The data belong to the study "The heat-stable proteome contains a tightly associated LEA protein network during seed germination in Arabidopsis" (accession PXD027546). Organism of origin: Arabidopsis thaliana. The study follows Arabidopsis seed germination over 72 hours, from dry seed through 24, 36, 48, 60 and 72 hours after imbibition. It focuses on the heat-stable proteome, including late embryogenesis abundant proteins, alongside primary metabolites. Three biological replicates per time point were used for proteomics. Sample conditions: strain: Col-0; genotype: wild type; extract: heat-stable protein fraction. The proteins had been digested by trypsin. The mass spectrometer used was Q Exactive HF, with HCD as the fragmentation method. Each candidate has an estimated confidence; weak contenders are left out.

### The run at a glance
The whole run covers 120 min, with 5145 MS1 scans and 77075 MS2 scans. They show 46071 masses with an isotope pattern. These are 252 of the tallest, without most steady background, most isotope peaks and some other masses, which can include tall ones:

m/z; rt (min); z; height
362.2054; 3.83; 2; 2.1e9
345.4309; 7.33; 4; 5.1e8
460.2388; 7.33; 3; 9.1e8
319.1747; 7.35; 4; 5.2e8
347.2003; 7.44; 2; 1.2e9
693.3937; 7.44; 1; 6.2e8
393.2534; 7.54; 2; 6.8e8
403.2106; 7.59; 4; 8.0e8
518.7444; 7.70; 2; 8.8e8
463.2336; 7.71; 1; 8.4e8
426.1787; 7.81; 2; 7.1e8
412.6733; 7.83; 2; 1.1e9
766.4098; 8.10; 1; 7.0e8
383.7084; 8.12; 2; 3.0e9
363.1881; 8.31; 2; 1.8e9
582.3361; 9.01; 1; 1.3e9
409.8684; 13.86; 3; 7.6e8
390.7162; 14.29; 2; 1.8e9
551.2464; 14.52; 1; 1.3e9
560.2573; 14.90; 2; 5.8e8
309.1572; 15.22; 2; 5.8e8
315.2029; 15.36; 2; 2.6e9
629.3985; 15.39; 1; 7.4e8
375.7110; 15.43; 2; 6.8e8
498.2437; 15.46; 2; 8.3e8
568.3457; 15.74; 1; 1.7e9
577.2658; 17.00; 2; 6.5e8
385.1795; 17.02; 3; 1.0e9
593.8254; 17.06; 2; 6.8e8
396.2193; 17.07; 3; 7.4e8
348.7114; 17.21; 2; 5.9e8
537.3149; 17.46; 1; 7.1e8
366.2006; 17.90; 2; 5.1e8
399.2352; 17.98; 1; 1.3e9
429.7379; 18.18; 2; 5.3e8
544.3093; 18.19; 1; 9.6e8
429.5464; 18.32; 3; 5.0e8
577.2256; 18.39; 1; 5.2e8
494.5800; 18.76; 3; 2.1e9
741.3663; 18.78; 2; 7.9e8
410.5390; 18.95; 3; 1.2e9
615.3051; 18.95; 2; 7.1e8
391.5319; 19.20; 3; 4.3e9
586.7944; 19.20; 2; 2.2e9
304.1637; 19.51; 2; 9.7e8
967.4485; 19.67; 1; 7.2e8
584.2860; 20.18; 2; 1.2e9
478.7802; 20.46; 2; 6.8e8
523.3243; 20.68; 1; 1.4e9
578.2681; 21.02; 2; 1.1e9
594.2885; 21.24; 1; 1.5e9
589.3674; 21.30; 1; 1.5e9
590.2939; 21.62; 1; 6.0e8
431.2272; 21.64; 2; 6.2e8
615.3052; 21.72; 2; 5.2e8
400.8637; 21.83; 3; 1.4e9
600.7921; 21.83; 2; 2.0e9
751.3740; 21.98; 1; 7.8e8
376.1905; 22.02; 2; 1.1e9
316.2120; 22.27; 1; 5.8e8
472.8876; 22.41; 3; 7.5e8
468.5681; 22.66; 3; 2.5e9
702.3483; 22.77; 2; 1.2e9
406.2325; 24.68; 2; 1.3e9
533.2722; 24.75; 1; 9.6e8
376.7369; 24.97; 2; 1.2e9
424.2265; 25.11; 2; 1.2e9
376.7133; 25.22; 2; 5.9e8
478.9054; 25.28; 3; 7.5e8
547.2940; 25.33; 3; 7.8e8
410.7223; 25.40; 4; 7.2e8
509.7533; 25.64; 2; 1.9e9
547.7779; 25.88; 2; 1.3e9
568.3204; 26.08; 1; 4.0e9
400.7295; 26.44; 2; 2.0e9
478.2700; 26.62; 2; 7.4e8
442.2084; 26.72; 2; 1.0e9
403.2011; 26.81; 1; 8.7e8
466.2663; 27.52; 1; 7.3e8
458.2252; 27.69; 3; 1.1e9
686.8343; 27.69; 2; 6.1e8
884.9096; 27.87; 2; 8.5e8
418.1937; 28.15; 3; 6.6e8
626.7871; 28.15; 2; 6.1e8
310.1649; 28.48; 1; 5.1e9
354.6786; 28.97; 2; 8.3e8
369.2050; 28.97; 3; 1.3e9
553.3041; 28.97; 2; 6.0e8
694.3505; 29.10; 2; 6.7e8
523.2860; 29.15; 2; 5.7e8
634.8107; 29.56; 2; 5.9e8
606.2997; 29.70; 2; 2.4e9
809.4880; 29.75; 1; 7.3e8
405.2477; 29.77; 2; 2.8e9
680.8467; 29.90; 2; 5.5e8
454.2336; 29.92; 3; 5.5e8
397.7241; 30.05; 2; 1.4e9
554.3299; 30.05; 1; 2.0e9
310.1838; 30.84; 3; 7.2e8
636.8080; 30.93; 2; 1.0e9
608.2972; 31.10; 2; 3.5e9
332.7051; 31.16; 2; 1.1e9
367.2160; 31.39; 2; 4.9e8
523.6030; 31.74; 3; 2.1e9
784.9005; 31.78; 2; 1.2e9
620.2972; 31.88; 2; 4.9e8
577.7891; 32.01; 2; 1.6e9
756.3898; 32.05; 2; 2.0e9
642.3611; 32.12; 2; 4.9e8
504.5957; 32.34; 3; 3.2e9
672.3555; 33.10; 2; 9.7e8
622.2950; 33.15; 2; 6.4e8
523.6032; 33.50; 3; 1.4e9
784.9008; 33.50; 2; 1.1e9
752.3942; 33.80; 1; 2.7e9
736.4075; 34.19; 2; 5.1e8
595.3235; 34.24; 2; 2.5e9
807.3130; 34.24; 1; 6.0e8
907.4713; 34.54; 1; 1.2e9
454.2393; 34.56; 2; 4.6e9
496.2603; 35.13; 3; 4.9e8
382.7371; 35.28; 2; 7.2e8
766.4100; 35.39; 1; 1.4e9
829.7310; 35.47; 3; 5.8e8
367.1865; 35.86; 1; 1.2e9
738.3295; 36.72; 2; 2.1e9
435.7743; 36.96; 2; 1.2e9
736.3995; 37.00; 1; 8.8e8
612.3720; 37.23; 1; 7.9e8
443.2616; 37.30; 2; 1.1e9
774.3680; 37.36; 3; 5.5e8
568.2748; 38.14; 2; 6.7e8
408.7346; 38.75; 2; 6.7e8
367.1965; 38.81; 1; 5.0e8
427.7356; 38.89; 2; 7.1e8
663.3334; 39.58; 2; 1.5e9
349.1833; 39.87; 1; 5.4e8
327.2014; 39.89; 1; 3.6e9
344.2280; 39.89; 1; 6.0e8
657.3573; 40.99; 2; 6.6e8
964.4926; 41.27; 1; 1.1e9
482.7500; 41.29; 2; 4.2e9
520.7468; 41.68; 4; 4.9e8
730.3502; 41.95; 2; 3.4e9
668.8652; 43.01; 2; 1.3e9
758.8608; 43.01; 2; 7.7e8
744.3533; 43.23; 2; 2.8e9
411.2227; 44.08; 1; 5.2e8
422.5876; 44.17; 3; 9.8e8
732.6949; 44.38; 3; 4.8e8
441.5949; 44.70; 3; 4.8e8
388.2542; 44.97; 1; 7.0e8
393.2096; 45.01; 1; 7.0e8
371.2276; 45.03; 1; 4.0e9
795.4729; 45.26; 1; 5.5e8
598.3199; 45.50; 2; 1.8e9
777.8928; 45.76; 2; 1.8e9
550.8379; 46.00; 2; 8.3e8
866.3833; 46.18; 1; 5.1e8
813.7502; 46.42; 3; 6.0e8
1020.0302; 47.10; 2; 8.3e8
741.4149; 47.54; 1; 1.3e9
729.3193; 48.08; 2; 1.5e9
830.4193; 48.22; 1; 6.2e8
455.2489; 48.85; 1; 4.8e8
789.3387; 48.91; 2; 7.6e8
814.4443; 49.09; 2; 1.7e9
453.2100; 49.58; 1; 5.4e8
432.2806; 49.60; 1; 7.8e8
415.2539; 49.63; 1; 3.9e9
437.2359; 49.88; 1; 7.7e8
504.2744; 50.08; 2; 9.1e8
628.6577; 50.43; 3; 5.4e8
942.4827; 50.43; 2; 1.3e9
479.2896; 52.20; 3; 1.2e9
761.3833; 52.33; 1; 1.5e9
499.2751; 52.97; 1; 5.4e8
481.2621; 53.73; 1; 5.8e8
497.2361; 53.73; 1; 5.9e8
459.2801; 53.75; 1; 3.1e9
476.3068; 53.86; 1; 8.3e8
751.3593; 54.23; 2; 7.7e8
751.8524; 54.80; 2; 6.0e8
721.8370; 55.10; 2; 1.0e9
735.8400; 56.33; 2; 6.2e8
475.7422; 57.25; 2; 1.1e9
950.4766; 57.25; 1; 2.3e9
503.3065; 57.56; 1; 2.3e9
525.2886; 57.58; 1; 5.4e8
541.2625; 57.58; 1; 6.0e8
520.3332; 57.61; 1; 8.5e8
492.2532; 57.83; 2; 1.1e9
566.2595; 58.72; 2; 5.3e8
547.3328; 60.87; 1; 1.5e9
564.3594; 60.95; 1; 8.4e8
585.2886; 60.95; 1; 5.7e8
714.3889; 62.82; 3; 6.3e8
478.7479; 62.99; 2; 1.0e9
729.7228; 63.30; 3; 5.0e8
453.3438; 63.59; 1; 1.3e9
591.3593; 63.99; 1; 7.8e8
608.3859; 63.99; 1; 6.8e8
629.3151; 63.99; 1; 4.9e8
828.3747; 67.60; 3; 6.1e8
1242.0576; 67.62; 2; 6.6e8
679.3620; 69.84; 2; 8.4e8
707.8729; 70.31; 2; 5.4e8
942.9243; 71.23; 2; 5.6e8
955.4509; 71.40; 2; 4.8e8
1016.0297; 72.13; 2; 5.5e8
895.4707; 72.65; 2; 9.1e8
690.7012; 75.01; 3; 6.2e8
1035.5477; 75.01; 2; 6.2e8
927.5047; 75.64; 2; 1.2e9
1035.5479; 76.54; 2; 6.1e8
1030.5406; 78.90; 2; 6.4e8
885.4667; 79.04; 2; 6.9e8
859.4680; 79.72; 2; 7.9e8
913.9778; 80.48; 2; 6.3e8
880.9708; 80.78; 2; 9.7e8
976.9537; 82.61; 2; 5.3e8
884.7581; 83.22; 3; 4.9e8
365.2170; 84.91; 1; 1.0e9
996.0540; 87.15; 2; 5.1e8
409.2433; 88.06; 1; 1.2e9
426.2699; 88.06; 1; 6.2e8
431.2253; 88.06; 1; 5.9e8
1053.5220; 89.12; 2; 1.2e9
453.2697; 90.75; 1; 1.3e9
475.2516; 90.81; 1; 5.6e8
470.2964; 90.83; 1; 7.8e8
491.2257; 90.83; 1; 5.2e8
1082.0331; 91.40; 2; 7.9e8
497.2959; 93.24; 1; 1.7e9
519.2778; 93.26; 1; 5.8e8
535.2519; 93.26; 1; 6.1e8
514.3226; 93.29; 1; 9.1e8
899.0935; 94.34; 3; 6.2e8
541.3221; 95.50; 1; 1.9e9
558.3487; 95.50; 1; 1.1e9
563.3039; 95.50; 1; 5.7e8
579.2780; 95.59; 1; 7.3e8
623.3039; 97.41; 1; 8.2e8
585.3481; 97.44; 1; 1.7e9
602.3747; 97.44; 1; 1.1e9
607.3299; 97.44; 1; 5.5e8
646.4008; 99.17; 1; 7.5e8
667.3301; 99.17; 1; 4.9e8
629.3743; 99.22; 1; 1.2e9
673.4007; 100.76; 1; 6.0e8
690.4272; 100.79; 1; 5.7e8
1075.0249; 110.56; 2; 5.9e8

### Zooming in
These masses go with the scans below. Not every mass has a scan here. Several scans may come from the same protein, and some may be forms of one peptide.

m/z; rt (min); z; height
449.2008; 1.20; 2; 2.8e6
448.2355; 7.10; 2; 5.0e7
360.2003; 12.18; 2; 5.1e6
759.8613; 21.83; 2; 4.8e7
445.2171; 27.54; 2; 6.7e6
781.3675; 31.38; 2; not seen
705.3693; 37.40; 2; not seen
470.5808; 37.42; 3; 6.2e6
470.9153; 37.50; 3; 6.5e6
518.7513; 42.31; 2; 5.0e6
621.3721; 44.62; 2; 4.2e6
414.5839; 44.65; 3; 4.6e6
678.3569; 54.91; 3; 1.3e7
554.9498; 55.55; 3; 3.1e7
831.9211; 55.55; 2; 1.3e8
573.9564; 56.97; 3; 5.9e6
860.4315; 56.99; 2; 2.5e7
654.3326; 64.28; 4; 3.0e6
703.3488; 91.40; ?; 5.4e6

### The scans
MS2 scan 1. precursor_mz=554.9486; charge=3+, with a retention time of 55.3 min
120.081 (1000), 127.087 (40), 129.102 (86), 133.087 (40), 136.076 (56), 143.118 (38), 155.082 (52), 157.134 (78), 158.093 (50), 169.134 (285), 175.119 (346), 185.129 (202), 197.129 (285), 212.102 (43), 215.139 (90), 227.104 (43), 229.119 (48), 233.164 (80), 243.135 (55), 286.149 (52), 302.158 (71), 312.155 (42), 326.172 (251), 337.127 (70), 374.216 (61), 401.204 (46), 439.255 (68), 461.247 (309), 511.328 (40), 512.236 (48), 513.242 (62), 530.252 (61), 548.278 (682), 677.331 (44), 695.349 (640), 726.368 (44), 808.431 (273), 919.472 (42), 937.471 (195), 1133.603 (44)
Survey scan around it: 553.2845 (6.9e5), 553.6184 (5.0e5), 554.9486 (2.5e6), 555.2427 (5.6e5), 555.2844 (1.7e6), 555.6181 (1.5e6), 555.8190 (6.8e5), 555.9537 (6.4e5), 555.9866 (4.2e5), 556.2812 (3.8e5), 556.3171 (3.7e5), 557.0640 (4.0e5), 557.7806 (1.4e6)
Annotated peaks: [(120.081, "imm(F)"), (548.278, "y5"), (695.349, "y6"), (175.119, "y1"), (461.247, "y4"), (169.134, "int(PV-CO)"), (197.129, "int(PV)"), (808.431, "y7"), (326.172, "int(EPV)"), (185.129, "b2"), (937.471, "y8"), (215.139, "int(EL-CO)"), (157.134, "a2"), (439.255, "int(PVEL)"), (530.252, "b5"), (374.216, "y3"), (243.135, "int(EL)"), (286.149, "y2-NH3"), (158.093, "y1-NH3"), (512.236, "b5-H2O"), (229.119, "int(VE)"), (401.204, "b4"), (1133.603, "y10"), (726.368, "b7"), (227.104, "int(EP)"), (919.472, "y8-H2O")]
Candidate: IAESEPVELFSSAQR
Chance of being right: 0.99
Protein: SEED MATURATION PROTEIN 1 (SMP1, Q9LE44)

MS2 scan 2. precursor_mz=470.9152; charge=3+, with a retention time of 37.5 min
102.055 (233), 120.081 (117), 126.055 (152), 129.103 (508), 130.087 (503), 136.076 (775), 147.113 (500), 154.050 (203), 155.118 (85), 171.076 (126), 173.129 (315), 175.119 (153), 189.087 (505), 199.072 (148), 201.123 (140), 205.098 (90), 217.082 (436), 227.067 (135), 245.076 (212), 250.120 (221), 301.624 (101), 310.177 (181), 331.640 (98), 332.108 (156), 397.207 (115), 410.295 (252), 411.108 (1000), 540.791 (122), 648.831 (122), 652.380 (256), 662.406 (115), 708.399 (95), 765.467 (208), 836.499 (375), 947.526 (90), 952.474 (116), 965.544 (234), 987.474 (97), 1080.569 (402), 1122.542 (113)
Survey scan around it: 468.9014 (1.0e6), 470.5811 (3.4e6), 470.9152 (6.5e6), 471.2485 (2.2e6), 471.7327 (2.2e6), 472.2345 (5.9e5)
Annotated peaks: [(136.076, "imm(Y)"), (129.103, "y1-H2O"), (189.087, "int(SE-CO)"), (130.087, "y1-NH3"), (147.113, "y1"), (217.082, "int(SE)"), (1080.569, "y9"), (836.499, "y7"), (173.129, "a2"), (652.380, "y5"), (965.544, "y8"), (102.055, "imm(E)"), (245.076, "int(ED)"), (765.467, "y6"), (310.177, "y2"), (332.108, "int(SED)"), (199.072, "int(SE-H2O)"), (201.123, "b2"), (227.067, "int(ED-H2O)"), (648.831, "y11++"), (540.791, "y9++"), (397.207, "y3"), (947.526, "y8-H2O")]
Candidate: LSEDEAIRVSYK as its M+1 isotope
Chance of being right: 0.99
Protein: SEED MATURATION PROTEIN 1 (SMP1, Q9LE44)

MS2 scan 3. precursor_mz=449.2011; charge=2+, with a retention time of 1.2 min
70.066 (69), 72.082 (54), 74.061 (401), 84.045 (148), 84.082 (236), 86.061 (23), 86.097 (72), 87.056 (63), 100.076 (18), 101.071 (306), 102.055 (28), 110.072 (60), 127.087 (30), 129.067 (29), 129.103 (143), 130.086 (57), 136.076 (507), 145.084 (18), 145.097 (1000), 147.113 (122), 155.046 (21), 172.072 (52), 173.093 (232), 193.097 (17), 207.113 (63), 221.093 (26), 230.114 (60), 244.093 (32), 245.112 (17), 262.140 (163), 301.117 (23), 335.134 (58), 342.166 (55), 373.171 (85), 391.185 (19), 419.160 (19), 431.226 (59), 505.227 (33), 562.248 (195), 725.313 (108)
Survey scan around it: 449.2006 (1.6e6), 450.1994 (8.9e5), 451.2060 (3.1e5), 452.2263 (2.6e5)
Annotated peaks: [(145.097, "a2"), (136.076, "imm(Y)"), (74.061, "a1"), (84.082, "imm(K-NH3)"), (173.093, "b2"), (562.248, "y5"), (262.140, "y2"), (84.045, "imm(E-H2O)"), (129.103, "y1-H2O"), (147.113, "y1"), (725.313, "y6"), (373.171, "y3-H2O"), (87.056, "imm(N)"), (335.134, "int(YGN)"), (130.086, "y1-NH3"), (172.072, "int(GN)"), (505.227, "y4"), (244.093, "int(NE)"), (102.055, "imm(E)"), (221.093, "int(YG)"), (301.117, "int(GNE)"), (391.185, "y3"), (193.097, "int(YG-CO)"), (245.112, "y2-NH3")]
Candidate: TAYGNEDK
Chance of being right: 0.99
Protein: RGG repeats nuclear RNA binding protein B (RGGB, O23593)

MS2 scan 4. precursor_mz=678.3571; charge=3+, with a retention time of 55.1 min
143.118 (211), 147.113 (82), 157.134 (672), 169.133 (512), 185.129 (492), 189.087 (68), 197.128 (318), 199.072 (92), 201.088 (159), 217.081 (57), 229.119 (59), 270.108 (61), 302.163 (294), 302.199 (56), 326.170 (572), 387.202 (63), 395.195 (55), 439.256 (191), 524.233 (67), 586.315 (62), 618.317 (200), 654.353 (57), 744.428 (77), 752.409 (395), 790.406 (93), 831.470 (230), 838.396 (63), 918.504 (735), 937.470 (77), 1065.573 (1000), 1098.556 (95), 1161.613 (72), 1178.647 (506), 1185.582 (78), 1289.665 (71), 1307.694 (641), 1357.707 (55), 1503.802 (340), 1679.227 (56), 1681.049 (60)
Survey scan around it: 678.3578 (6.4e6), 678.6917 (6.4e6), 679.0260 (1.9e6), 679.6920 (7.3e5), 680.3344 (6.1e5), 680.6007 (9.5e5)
Compared with scan 1, the neutral mass is about 370.23 Da heavier. Recurring here: scan 1's b2. Shifted by that mass: that scan's y3 to 744.428 (y6 here), y4 to 831.470 (y7 here), y5 to 918.504 (y8 here), y6 to 1065.573 (y9 here), y7 to 1178.647 (y10 here).
Annotated peaks: [(1065.573, "y9"), (918.504, "y8"), (157.134, "a2"), (1307.694, "y11"), (326.170, "int(EPV)"), (169.133, "int(PV-CO)"), (1178.647, "y10"), (185.129, "b2"), (752.409, "y13++"), (1503.802, "y13"), (197.128, "int(PV)"), (831.470, "y7"), (439.256, "int(PVEL)"), (201.088, "int(AE)"), (199.072, "int(ES-H2O)"), (147.113, "y1"), (744.428, "y6"), (1161.613, "y10-NH3"), (1289.665, "y11-H2O"), (189.087, "int(ES-CO)"), (229.119, "int(VE)"), (217.081, "int(ES)"), (654.353, "y11++")]
Candidate: IAESEPVELFSSAQRIEK
Chance of being right: 0.99
Protein: SEED MATURATION PROTEIN 1 (SMP1, Q9LE44)

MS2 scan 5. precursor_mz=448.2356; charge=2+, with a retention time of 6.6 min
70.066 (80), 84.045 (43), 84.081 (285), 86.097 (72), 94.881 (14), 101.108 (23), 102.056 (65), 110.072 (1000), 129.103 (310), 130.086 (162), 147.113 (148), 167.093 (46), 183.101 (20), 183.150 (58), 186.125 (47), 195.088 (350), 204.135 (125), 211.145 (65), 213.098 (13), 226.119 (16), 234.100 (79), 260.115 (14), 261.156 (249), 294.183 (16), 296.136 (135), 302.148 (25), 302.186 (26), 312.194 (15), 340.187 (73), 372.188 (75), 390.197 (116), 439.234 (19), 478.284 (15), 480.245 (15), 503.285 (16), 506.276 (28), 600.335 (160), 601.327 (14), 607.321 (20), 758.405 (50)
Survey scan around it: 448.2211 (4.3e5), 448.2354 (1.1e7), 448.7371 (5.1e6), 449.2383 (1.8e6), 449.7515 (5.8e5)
Annotated peaks: [(110.072, "imm(H)"), (195.088, "b2"), (129.103, "y1-H2O"), (84.081, "imm(K-NH3)"), (261.156, "y3"), (130.086, "y1-NH3"), (600.335, "y6"), (147.113, "y1"), (296.136, "b3"), (204.135, "y2"), (390.197, "y4"), (70.066, "imm(P)"), (372.188, "y4-H2O"), (340.187, "int(PLE)"), (86.097, "imm(L/I)"), (211.145, "int(PL)"), (102.056, "imm(E)"), (183.150, "int(PL-CO)"), (758.405, "y8"), (186.125, "y2-H2O"), (167.093, "a2"), (84.045, "imm(E-H2O)"), (506.276, "b5"), (101.108, "imm(K)"), (439.234, "prec-H2O++"), (294.183, "int(TPL-H2O)"), (503.285, "y5"), (312.194, "int(TPL)")]
Candidate: HGTPLEGGK
Chance of being right: 0.99
Protein: SEED MATURATION PROTEIN 1 (SMP1, Q9LE44)

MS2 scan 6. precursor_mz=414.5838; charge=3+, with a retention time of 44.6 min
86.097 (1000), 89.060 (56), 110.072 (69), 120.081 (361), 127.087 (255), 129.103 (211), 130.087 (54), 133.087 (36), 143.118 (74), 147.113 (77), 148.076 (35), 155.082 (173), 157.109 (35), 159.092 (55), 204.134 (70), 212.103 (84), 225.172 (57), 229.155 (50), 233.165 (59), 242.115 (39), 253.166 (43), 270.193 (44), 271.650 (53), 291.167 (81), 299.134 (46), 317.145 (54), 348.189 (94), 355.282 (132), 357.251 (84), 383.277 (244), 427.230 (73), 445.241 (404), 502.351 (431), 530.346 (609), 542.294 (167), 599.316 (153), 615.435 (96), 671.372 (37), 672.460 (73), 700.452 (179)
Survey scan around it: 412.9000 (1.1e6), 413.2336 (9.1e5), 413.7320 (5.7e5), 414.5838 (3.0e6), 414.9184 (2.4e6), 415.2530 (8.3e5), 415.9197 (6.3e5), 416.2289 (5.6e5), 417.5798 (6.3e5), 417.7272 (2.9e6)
Annotated peaks: [(86.097, "imm(L/I)"), (530.346, "b4"), (502.351, "a4"), (445.241, "y5"), (120.081, "imm(F)"), (127.087, "b2-NH3++"), (383.277, "b3"), (129.103, "y1-H2O"), (700.452, "b6"), (155.082, "int(GP)"), (542.294, "y6"), (599.316, "y7"), (355.282, "a3"), (348.189, "y4"), (291.167, "y3"), (147.113, "y1"), (427.230, "y5-H2O"), (672.460, "a6"), (204.134, "y2"), (130.087, "y1-NH3"), (271.650, "y6++"), (299.134, "int(PGSG)"), (270.193, "b2"), (253.166, "b2-NH3"), (242.115, "int(PGS)")]
Candidate: RLIFIGPPGSGK
Chance of being right: 0.99
Protein: Adenylate kinase 4 (ADK1, O82514)

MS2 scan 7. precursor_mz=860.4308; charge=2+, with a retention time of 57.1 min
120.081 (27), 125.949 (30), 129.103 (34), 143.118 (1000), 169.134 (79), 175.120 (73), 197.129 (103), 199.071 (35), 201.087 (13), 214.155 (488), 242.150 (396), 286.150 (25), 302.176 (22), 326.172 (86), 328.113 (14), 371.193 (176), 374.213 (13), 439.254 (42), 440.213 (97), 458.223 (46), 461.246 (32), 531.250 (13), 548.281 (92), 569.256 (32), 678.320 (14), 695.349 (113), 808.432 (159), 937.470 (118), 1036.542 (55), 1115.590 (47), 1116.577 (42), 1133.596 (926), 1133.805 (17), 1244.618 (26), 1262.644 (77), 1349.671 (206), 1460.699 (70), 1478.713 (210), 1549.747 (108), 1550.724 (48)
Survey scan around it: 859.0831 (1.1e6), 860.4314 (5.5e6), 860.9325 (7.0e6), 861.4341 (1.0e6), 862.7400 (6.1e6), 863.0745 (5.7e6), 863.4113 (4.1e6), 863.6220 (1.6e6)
Relative to scan 1, this peptide measures about 57.02 Da heavier. The peaks in common include that scan's y1, y3, y4, y5, y6, y7, y8 and y10. Shifted by that mass: that scan's b2 to 242.150, b4 to 458.223.
Annotated peaks: [(143.118, "a1"), (1133.596, "y10"), (214.155, "a2"), (242.150, "b2"), (1478.713, "y13"), (1349.671, "y12"), (371.193, "b3"), (808.432, "y7"), (937.470, "y8"), (695.349, "y6"), (1549.747, "y14"), (197.129, "int(PV)"), (440.213, "b4-H2O"), (548.281, "y5"), (326.172, "int(EPV)"), (169.134, "int(PV-CO)"), (1262.644, "y11"), (175.120, "y1"), (1460.699, "y13-H2O"), (1036.542, "y9"), (1115.590, "y10-H2O"), (458.223, "b4"), (439.254, "int(PVEL)"), (1116.577, "y10-NH3"), (461.246, "y4"), (569.256, "b5-H2O"), (120.081, "imm(F)"), (1244.618, "y11-H2O"), (286.150, "y2-NH3"), (678.320, "y6-NH3"), (374.213, "y3"), (201.087, "int(AE)"), (531.250, "y5-NH3")]
Candidate: [Carbamidomethyl]-IAESEPVELFSSAQR
Chance of being right: 0.85
Close rivals: anything else, probability 0.15
Protein: SEED MATURATION PROTEIN 1 (SMP1, Q9LE44)

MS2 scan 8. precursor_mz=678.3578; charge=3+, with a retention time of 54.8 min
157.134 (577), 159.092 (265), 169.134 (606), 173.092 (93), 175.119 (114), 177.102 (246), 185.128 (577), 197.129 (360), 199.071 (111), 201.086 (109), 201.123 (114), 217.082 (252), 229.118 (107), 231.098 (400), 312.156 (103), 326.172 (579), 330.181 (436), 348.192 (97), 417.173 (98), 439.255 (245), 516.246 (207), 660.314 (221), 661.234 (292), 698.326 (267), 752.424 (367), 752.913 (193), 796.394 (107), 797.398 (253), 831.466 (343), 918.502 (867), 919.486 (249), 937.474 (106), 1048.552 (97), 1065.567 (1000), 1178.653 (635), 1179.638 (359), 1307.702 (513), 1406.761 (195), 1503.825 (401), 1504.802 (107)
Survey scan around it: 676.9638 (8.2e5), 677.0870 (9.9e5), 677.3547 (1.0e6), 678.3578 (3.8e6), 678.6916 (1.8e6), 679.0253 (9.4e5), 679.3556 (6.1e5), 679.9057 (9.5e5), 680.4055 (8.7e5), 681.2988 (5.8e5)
Same precursor as scan 4 and at about the same time. Recurring here: scan 4's b2, y7, y8, y9, y10, y11 and y13.
Annotated peaks: [(1065.567, "y9"), (918.502, "y8"), (1178.653, "y10"), (169.134, "int(PV-CO)"), (326.172, "int(EPV)"), (157.134, "a2"), (185.128, "b2"), (1307.702, "y11"), (330.181, "int(LFS-H2O)"), (1503.825, "y13"), (197.129, "int(PV)"), (831.466, "y7"), (217.082, "int(ES)"), (439.255, "int(PVEL)"), (1406.761, "y12"), (201.123, "int(VE-CO)"), (199.071, "int(ES-H2O)"), (201.086, "int(AE)"), (229.118, "int(VE)"), (348.192, "int(LFS)"), (1048.552, "y9-NH3"), (173.092, "int(AE-CO)")]
Candidate: IAESEPVELFSSAQRIEK
Chance of being right: 0.90
Protein: SEED MATURATION PROTEIN 1 (SMP1, Q9LE44)

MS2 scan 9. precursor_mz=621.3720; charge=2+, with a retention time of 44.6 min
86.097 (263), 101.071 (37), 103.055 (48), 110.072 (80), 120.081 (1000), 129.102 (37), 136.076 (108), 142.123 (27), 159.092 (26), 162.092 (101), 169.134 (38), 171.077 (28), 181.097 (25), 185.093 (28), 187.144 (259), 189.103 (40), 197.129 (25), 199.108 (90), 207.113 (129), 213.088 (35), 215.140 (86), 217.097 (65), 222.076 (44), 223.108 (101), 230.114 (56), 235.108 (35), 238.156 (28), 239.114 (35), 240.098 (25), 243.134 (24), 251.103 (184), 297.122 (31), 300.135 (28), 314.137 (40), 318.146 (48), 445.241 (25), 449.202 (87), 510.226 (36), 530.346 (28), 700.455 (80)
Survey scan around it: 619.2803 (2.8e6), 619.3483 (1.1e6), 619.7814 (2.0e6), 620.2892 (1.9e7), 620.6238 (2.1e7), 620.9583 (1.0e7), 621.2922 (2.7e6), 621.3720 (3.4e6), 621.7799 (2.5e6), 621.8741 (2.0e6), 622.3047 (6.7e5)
The same neutral mass as scan 6, in a different charge state and at about the same time. The peaks in common include that scan's b4, b6 and y5.
Annotated peaks: [(120.081, "imm(F)"), (86.097, "imm(L/I)"), (700.455, "b6"), (129.102, "y1-H2O"), (530.346, "b4"), (445.241, "y5")]
Candidate: RLIFIGPPGSGK
Chance of being right: 0.90
Protein: Adenylate kinase 4 (ADK1, O82514)

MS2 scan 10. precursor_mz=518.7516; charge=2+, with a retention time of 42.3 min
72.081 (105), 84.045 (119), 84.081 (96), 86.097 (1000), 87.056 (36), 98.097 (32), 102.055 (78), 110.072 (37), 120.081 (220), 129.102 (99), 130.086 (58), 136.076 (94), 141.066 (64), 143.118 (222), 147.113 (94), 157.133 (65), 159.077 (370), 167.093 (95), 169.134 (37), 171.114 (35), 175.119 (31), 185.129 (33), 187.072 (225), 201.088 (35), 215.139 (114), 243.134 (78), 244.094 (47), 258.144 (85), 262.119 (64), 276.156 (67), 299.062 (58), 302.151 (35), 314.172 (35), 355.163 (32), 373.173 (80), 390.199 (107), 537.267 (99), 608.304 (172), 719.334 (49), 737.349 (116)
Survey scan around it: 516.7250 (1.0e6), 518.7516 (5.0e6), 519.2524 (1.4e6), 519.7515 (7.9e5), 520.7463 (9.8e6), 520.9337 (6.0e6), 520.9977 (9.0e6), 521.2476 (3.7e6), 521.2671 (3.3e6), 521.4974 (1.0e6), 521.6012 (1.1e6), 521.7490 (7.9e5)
Annotated peaks: [(86.097, "imm(L/I)"), (159.077, "a2"), (187.072, "b2"), (120.081, "imm(F)"), (608.304, "y5"), (84.045, "imm(E-H2O)"), (737.349, "y6"), (215.139, "int(LE-CO)"), (390.199, "y3"), (129.102, "y1-H2O"), (537.267, "y4"), (84.081, "imm(K-NH3)"), (147.113, "y1"), (258.144, "y2-H2O"), (373.173, "y3-NH3"), (243.134, "int(LE)"), (102.055, "imm(E)"), (276.156, "y2"), (157.133, "int(AL-CO)"), (262.119, "int(FN)"), (130.086, "y1-NH3"), (719.334, "y6-H2O"), (244.094, "int(NE)"), (87.056, "imm(N)"), (314.172, "int(ALE)"), (201.088, "int(EA)"), (185.129, "int(AL)")]
Candidate: DALEAFNEK
Chance of being right: 0.99
Protein: 1,4-alpha-glucan branching enzyme (AT9943_LOCUS18239, A0A7G2F5C1)

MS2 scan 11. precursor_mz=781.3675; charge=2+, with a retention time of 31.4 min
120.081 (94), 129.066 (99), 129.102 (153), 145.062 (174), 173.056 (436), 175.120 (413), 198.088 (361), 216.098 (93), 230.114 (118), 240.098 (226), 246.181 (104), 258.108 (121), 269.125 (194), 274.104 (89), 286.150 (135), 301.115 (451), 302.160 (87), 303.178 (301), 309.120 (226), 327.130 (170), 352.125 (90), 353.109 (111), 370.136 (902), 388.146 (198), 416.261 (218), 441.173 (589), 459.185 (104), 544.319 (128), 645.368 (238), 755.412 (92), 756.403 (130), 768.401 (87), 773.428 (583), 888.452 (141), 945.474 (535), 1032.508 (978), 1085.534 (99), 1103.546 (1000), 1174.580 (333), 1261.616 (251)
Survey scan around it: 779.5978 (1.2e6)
Annotated peaks: [(1103.546, "y10"), (1032.508, "y9"), (370.136, "b3-H2O"), (441.173, "b4-H2O"), (773.428, "y6"), (945.474, "y8"), (301.115, "b2"), (173.056, "b1"), (175.120, "y1"), (198.088, "int(QS-H2O)"), (1174.580, "y11"), (303.178, "y2"), (1261.616, "y12"), (645.368, "y5"), (416.261, "y3"), (388.146, "b3"), (145.062, "a1"), (888.452, "y7"), (286.150, "y2-NH3"), (756.403, "y6-NH3"), (544.319, "y4"), (230.114, "int(QT)"), (459.185, "b4"), (1085.534, "y10-H2O"), (216.098, "int(QS)"), (755.412, "y6-H2O")]
Candidate: [Carbamyl]-EQSAASGDQTQIQR
Chance of being right: 0.90
Protein: SEED MATURATION PROTEIN 1 (SMP1, Q9LE44)

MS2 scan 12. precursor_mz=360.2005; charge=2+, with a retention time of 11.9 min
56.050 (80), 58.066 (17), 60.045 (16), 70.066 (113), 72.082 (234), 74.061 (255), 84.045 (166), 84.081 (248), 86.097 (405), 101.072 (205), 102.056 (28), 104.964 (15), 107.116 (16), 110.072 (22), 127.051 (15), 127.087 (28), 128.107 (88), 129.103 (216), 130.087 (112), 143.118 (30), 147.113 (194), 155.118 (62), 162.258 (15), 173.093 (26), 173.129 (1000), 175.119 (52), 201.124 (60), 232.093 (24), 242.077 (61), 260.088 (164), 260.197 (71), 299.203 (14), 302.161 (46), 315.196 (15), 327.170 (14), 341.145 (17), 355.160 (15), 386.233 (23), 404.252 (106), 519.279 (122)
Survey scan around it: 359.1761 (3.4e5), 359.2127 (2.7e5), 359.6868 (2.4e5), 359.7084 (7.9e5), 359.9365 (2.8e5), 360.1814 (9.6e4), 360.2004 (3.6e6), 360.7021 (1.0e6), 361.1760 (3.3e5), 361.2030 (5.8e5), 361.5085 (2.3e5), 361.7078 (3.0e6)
Annotated peaks: [(173.129, "a2"), (86.097, "imm(L/I)"), (74.061, "a1"), (84.081, "imm(K-NH3)"), (72.082, "imm(V)"), (129.103, "y1-H2O"), (147.113, "y1"), (260.088, "int(DGS)"), (519.279, "y5"), (130.087, "y1-NH3"), (404.252, "y4"), (260.197, "y2"), (242.077, "int(DGS-H2O)"), (201.124, "b2"), (60.045, "imm(S)"), (355.160, "b4-H2O")]
Candidate: TVDGSIK
Chance of being right: 0.90
Protein: Beta-glucosidase 19 (BGLU19, Q9LIF9)

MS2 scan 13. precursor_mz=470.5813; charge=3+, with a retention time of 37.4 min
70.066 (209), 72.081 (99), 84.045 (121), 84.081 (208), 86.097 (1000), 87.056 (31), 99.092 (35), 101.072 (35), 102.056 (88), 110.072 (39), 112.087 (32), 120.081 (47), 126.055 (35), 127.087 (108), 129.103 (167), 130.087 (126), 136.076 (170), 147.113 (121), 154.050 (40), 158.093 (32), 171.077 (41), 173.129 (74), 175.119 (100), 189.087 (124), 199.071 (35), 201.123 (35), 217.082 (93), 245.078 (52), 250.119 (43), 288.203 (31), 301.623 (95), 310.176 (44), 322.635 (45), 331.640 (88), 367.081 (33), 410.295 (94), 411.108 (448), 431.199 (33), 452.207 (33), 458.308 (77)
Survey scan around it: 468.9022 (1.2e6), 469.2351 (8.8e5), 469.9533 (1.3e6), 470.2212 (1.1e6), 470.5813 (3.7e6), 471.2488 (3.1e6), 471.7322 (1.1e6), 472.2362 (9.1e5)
Annotated peaks: [(86.097, "imm(L/I)"), (84.081, "imm(K-NH3)"), (136.076, "imm(Y)"), (129.103, "y1-H2O"), (130.087, "y1-NH3"), (147.113, "y1"), (84.045, "imm(E-H2O)"), (72.081, "imm(V)"), (102.056, "imm(E)"), (173.129, "a2"), (310.176, "y2"), (201.123, "b2"), (112.087, "imm(R-NH3)")]
Candidate: LSEDEAIRVSYK
Chance of being right: 0.90
Protein: SEED MATURATION PROTEIN 1 (SMP1, Q9LE44)

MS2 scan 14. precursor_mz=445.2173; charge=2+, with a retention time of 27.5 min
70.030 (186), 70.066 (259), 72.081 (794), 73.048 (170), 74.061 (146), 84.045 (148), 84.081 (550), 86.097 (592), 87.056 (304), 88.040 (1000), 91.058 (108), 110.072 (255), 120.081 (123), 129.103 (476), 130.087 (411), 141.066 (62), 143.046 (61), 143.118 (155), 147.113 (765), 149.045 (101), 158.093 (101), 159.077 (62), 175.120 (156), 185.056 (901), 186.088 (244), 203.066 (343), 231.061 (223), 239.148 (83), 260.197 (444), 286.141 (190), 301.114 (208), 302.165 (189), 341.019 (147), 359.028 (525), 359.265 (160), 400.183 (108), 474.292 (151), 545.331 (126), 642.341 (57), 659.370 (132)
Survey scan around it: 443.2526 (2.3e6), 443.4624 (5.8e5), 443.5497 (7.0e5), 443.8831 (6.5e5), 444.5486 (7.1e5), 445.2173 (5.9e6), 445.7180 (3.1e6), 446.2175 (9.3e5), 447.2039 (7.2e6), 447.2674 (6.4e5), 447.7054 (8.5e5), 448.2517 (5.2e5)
Annotated peaks: [(88.040, "a1"), (72.081, "imm(V)"), (147.113, "y1"), (86.097, "imm(L/I)"), (84.081, "imm(K-NH3)"), (129.103, "y1-H2O"), (260.197, "y2"), (130.087, "y1-NH3"), (203.066, "a2"), (87.056, "imm(N)"), (186.088, "int(NA)"), (231.061, "b2"), (301.114, "int(DNA)"), (286.141, "int(ADV)"), (359.265, "y3"), (474.292, "y4"), (659.370, "y6"), (545.331, "y5"), (400.183, "int(NADV)"), (158.093, "int(NA-CO)"), (642.341, "y6-NH3")]
Candidate: DDNADVLK
Chance of being right: 0.99
Protein: Adenylate kinase 4 (ADK1, O82514)

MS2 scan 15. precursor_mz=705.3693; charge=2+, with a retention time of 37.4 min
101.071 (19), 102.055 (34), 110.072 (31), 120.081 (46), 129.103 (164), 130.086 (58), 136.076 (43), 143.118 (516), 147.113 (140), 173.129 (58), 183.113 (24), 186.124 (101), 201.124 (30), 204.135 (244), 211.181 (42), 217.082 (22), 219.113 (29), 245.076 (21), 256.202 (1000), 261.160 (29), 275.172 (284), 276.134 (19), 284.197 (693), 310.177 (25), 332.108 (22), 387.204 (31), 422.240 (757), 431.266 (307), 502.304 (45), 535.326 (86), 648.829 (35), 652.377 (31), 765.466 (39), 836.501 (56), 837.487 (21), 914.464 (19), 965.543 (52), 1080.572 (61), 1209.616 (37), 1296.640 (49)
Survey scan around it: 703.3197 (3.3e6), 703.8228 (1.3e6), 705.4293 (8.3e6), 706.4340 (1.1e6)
Same neutral mass as scan 13, in a different charge state and at about the same time. Recurring here: scan 13's b2, y1 and y2.
Annotated peaks: [(129.103, "y1-H2O"), (147.113, "y1"), (1080.572, "y9"), (173.129, "a2"), (130.086, "y1-NH3"), (836.501, "y7"), (965.543, "y8"), (1296.640, "y11"), (136.076, "imm(Y)"), (765.466, "y6"), (1209.616, "y10"), (648.829, "y11++"), (102.055, "imm(E)"), (652.377, "y5"), (201.124, "b2"), (310.177, "y2"), (183.113, "b2-H2O"), (914.464, "b8")]
Candidate: LSEDEAIRVSYK
Chance of being right: 0.90
Protein: SEED MATURATION PROTEIN 1 (SMP1, Q9LE44)

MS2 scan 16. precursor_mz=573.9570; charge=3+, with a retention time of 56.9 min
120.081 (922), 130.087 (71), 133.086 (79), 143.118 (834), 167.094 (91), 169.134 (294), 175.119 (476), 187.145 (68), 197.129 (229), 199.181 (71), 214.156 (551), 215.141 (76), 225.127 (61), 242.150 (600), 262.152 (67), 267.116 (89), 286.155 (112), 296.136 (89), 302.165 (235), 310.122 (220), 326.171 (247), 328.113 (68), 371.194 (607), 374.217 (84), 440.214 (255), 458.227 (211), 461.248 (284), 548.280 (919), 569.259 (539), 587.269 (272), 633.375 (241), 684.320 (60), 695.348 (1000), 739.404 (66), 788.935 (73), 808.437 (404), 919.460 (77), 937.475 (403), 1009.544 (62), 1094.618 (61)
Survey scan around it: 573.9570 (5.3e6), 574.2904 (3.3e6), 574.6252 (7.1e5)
Same neutral mass as scan 7, at another charge and at about the same time. Recurring here: that scan's b4, y1, y3, y4, y5, y6, y7 and y8.
Annotated peaks: [(695.348, "y6"), (120.081, "imm(F)"), (548.280, "y5"), (143.118, "a1"), (371.194, "b3"), (242.150, "b2"), (214.156, "a2"), (569.259, "b5-H2O"), (175.119, "y1"), (808.437, "y7"), (937.475, "y8"), (169.134, "int(PV-CO)"), (461.248, "y4"), (587.269, "b5"), (440.214, "b4-H2O"), (326.171, "int(EPV)"), (197.129, "int(PV)"), (458.227, "b4"), (286.155, "y2-NH3"), (374.217, "y3"), (919.460, "y8-H2O"), (684.320, "b6")]
Candidate: [Carbamidomethyl]-IAESEPVELFSSAQR
Chance of being right: 0.75
Close rivals: anything else, probability 0.25
Protein: SEED MATURATION PROTEIN 1 (SMP1, Q9LE44), if the peptide is right

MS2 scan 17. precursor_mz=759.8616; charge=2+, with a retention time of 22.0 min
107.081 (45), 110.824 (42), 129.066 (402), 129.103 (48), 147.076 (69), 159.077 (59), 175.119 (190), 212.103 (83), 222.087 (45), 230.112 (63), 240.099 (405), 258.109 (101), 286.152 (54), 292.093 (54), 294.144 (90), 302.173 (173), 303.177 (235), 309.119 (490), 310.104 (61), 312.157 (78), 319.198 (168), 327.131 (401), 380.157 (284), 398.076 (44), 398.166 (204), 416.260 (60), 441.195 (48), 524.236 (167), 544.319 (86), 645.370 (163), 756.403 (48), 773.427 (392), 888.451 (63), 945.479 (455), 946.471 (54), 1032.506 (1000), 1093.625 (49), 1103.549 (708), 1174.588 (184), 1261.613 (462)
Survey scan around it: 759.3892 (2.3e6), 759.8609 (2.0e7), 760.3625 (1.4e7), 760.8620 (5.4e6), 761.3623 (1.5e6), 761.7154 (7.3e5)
Compared with scan 11, this peptide measures about 43.01 Da lighter. Shared peaks include scan 11's y5, y6, y7, y8, y9, y10, y11 and y12. Shifted by that mass: that scan's b2 to 258.109.
Annotated peaks: [(1032.506, "y9"), (1103.549, "y10"), (1261.613, "y12"), (945.479, "y8"), (240.099, "b2-H2O"), (327.131, "b3-H2O"), (773.427, "y6"), (303.177, "y2"), (398.166, "b4-H2O"), (175.119, "y1"), (1174.588, "y11"), (645.370, "y5"), (258.109, "b2"), (544.319, "y4"), (230.112, "a2"), (888.451, "y7"), (416.260, "y3"), (159.077, "int(SA)"), (286.152, "y2-NH3"), (756.403, "y6-NH3")]
Candidate: EQSAASGDQTQIQR
Chance of being right: 0.99
Protein: SEED MATURATION PROTEIN 1 (SMP1, Q9LE44)

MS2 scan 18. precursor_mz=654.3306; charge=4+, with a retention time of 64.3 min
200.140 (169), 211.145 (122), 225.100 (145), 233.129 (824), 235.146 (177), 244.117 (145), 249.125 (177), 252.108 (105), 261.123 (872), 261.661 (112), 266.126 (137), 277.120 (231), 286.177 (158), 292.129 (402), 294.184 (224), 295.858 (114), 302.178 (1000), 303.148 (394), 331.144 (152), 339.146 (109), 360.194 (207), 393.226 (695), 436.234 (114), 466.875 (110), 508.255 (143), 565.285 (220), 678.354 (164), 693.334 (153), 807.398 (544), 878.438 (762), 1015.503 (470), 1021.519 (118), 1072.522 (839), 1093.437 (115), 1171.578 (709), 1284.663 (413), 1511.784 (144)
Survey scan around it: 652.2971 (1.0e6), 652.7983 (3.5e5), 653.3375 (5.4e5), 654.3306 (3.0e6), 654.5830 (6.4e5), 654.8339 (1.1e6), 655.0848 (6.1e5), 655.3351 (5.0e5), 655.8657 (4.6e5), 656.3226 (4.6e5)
Annotated peaks: [(261.123, "int(PY)"), (1072.522, "y10"), (233.129, "int(PY-CO)"), (878.438, "y8"), (1171.578, "y11"), (393.226, "y3"), (807.398, "y7"), (1015.503, "y9"), (1284.663, "y12"), (292.129, "b3"), (277.120, "int(FE)"), (360.194, "int(PYV)"), (249.125, "int(FE-CO)"), (678.354, "y6"), (286.177, "int(VVS)"), (225.100, "int(SH)"), (1511.784, "y14"), (508.255, "y4"), (266.126, "int(GHA)"), (252.108, "int(HN)")]
Candidate: SGFEPYVVSHNLLVGHAEAVDAFR
Chance of being right: 0.90
Protein: Beta-glucosidase 19 (BGLU19, Q9LIF9)

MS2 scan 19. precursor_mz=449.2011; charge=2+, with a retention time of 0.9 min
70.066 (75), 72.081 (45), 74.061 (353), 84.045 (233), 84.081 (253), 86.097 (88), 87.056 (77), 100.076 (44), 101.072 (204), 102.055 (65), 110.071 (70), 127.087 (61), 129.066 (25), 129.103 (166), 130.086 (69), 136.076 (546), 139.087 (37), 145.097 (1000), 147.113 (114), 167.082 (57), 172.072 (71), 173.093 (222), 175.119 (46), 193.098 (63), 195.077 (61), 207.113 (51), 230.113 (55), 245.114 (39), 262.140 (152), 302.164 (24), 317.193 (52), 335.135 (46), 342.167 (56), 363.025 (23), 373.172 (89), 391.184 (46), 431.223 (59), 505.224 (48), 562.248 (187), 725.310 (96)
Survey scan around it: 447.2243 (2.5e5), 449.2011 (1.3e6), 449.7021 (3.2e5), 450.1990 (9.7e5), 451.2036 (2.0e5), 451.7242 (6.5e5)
Same precursor as scan 3 and at about the same time. Shared peaks include scan 3's b2, y1, y2, y3, y4, y5 and y6.
Annotated peaks: [(145.097, "a2"), (136.076, "imm(Y)"), (74.061, "a1"), (84.081, "imm(K-NH3)"), (84.045, "imm(E-H2O)"), (173.093, "b2"), (562.248, "y5"), (129.103, "y1-H2O"), (262.140, "y2"), (147.113, "y1"), (725.310, "y6"), (373.172, "y3-H2O"), (87.056, "imm(N)"), (172.072, "int(GN)"), (130.086, "y1-NH3"), (102.055, "imm(E)"), (505.224, "y4"), (335.135, "int(YGN)"), (391.184, "y3"), (245.114, "y2-NH3")]
Candidate: TAYGNEDK
Chance of being right: 0.99
Protein: RGG repeats nuclear RNA binding protein B (RGGB, O23593)

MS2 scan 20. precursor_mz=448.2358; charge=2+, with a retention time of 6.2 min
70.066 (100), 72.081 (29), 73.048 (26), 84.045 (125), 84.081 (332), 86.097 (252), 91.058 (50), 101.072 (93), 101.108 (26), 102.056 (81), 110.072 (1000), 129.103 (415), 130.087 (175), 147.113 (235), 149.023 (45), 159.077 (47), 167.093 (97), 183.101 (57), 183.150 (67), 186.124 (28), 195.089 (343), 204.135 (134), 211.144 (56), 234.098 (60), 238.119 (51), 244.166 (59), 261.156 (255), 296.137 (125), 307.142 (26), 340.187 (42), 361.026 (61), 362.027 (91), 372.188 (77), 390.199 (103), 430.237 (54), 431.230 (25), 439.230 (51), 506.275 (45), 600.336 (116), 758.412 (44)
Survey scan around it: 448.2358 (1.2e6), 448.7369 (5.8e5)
Same precursor as scan 5 and at about the same time. Recurring here: scan 5's b3, b5, y1, y2, y3, y4, y6 and y8.
Annotated peaks: [(110.072, "imm(H)"), (129.103, "y1-H2O"), (195.089, "b2"), (84.081, "imm(K-NH3)"), (261.156, "y3"), (86.097, "imm(L/I)"), (147.113, "y1"), (130.087, "y1-NH3"), (204.135, "y2"), (296.137, "b3"), (84.045, "imm(E-H2O)"), (600.336, "y6"), (390.199, "y4"), (70.066, "imm(P)"), (167.093, "a2"), (102.056, "imm(E)"), (372.188, "y4-H2O"), (183.150, "int(PL-CO)"), (211.144, "int(PL)"), (439.230, "prec-H2O++"), (159.077, "int(GT)"), (506.275, "b5"), (758.412, "y8"), (340.187, "int(PLE)"), (186.124, "y2-H2O"), (101.108, "imm(K)")]
Candidate: HGTPLEGGK
Chance of being right: 0.99
Protein: SEED MATURATION PROTEIN 1 (SMP1, Q9LE44)

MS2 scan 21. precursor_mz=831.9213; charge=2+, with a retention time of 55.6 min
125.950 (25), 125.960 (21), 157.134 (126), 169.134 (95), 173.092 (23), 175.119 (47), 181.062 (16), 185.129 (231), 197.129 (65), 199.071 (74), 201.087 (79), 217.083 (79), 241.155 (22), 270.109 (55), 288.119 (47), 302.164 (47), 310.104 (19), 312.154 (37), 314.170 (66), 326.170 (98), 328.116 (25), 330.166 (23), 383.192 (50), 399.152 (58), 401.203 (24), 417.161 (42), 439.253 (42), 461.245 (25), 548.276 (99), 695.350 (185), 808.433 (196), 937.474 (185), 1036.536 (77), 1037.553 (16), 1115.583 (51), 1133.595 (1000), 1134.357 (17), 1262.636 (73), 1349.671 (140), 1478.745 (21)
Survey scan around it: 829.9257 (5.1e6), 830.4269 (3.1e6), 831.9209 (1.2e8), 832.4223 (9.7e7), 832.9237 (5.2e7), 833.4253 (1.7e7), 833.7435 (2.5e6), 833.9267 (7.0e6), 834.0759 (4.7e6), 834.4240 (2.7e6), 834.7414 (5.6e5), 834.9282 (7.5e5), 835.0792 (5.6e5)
Same neutral mass as scan 1, at another charge and at about the same time. The peaks in common include that scan's b4, y1, y4, y5, y6, y7, y8 and y10.
Annotated peaks: [(1133.595, "y10"), (185.129, "b2"), (808.433, "y7"), (695.350, "y6"), (937.474, "y8"), (1349.671, "y12"), (157.134, "a2"), (548.276, "y5"), (326.170, "int(EPV)"), (169.134, "int(PV-CO)"), (201.087, "int(AE)"), (217.083, "int(ES)"), (1036.536, "y9"), (199.071, "int(ES-H2O)"), (1262.636, "y11"), (314.170, "b3"), (197.129, "int(PV)"), (270.109, "int(AES-H2O)"), (383.192, "b4-H2O"), (175.119, "y1"), (288.119, "int(AES)"), (417.161, "int(AESE)"), (439.253, "int(PVEL)"), (461.245, "y4"), (401.203, "b4"), (173.092, "int(AE-CO)")]
Candidate: IAESEPVELFSSAQR
Chance of being right: 0.99
Protein: SEED MATURATION PROTEIN 1 (SMP1, Q9LE44)

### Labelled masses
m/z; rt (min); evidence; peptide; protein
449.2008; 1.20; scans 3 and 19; TAYGNEDK; RGGB
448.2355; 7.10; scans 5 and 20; HGTPLEGGK; SMP1
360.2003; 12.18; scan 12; TVDGSIK; BGLU19
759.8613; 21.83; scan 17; EQSAASGDQTQIQR; SMP1
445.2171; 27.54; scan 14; DDNADVLK; ADK1
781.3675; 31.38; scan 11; [Carbamyl]-EQSAASGDQTQIQR; SMP1
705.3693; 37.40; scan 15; LSEDEAIRVSYK; SMP1
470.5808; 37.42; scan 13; LSEDEAIRVSYK; SMP1
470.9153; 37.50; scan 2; LSEDEAIRVSYK as its M+1 isotope; SMP1
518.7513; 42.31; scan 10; DALEAFNEK; 1,4-alpha-glucan branching enzyme (A0A7G2F5C1)
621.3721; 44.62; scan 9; RLIFIGPPGSGK; ADK1
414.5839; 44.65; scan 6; RLIFIGPPGSGK; ADK1
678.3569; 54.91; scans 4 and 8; IAESEPVELFSSAQRIEK; SMP1
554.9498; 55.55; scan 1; IAESEPVELFSSAQR; SMP1
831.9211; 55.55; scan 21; IAESEPVELFSSAQR; SMP1
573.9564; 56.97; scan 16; [Carbamidomethyl]-IAESEPVELFSSAQR (uncertain); SMP1, if the peptide is right
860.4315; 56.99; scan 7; [Carbamidomethyl]-IAESEPVELFSSAQR; SMP1
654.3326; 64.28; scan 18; SGFEPYVVSHNLLVGHAEAVDAFR; BGLU19
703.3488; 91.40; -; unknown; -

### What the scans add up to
- Scans 1, 2, 4, 5, 7, 8, 11, 13, 15, 17, 20 and 21: 5 peptides of SEED MATURATION PROTEIN 1 (SMP1, Q9LE44). These scans cover residues 17-55 and 58-71 of its 86 residues. Scan 16 may belong here too.
- Scans 6, 9 and 14: 2 peptides of Adenylate kinase 4 (ADK1, O82514). These scans cover residues 35-46 and 195-202 of its 246 residues.
- Scans 12 and 18: 2 peptides of Beta-glucosidase 19 (BGLU19, Q9LIF9). These scans cover residues 236-259 and 375-381 of its 527 residues.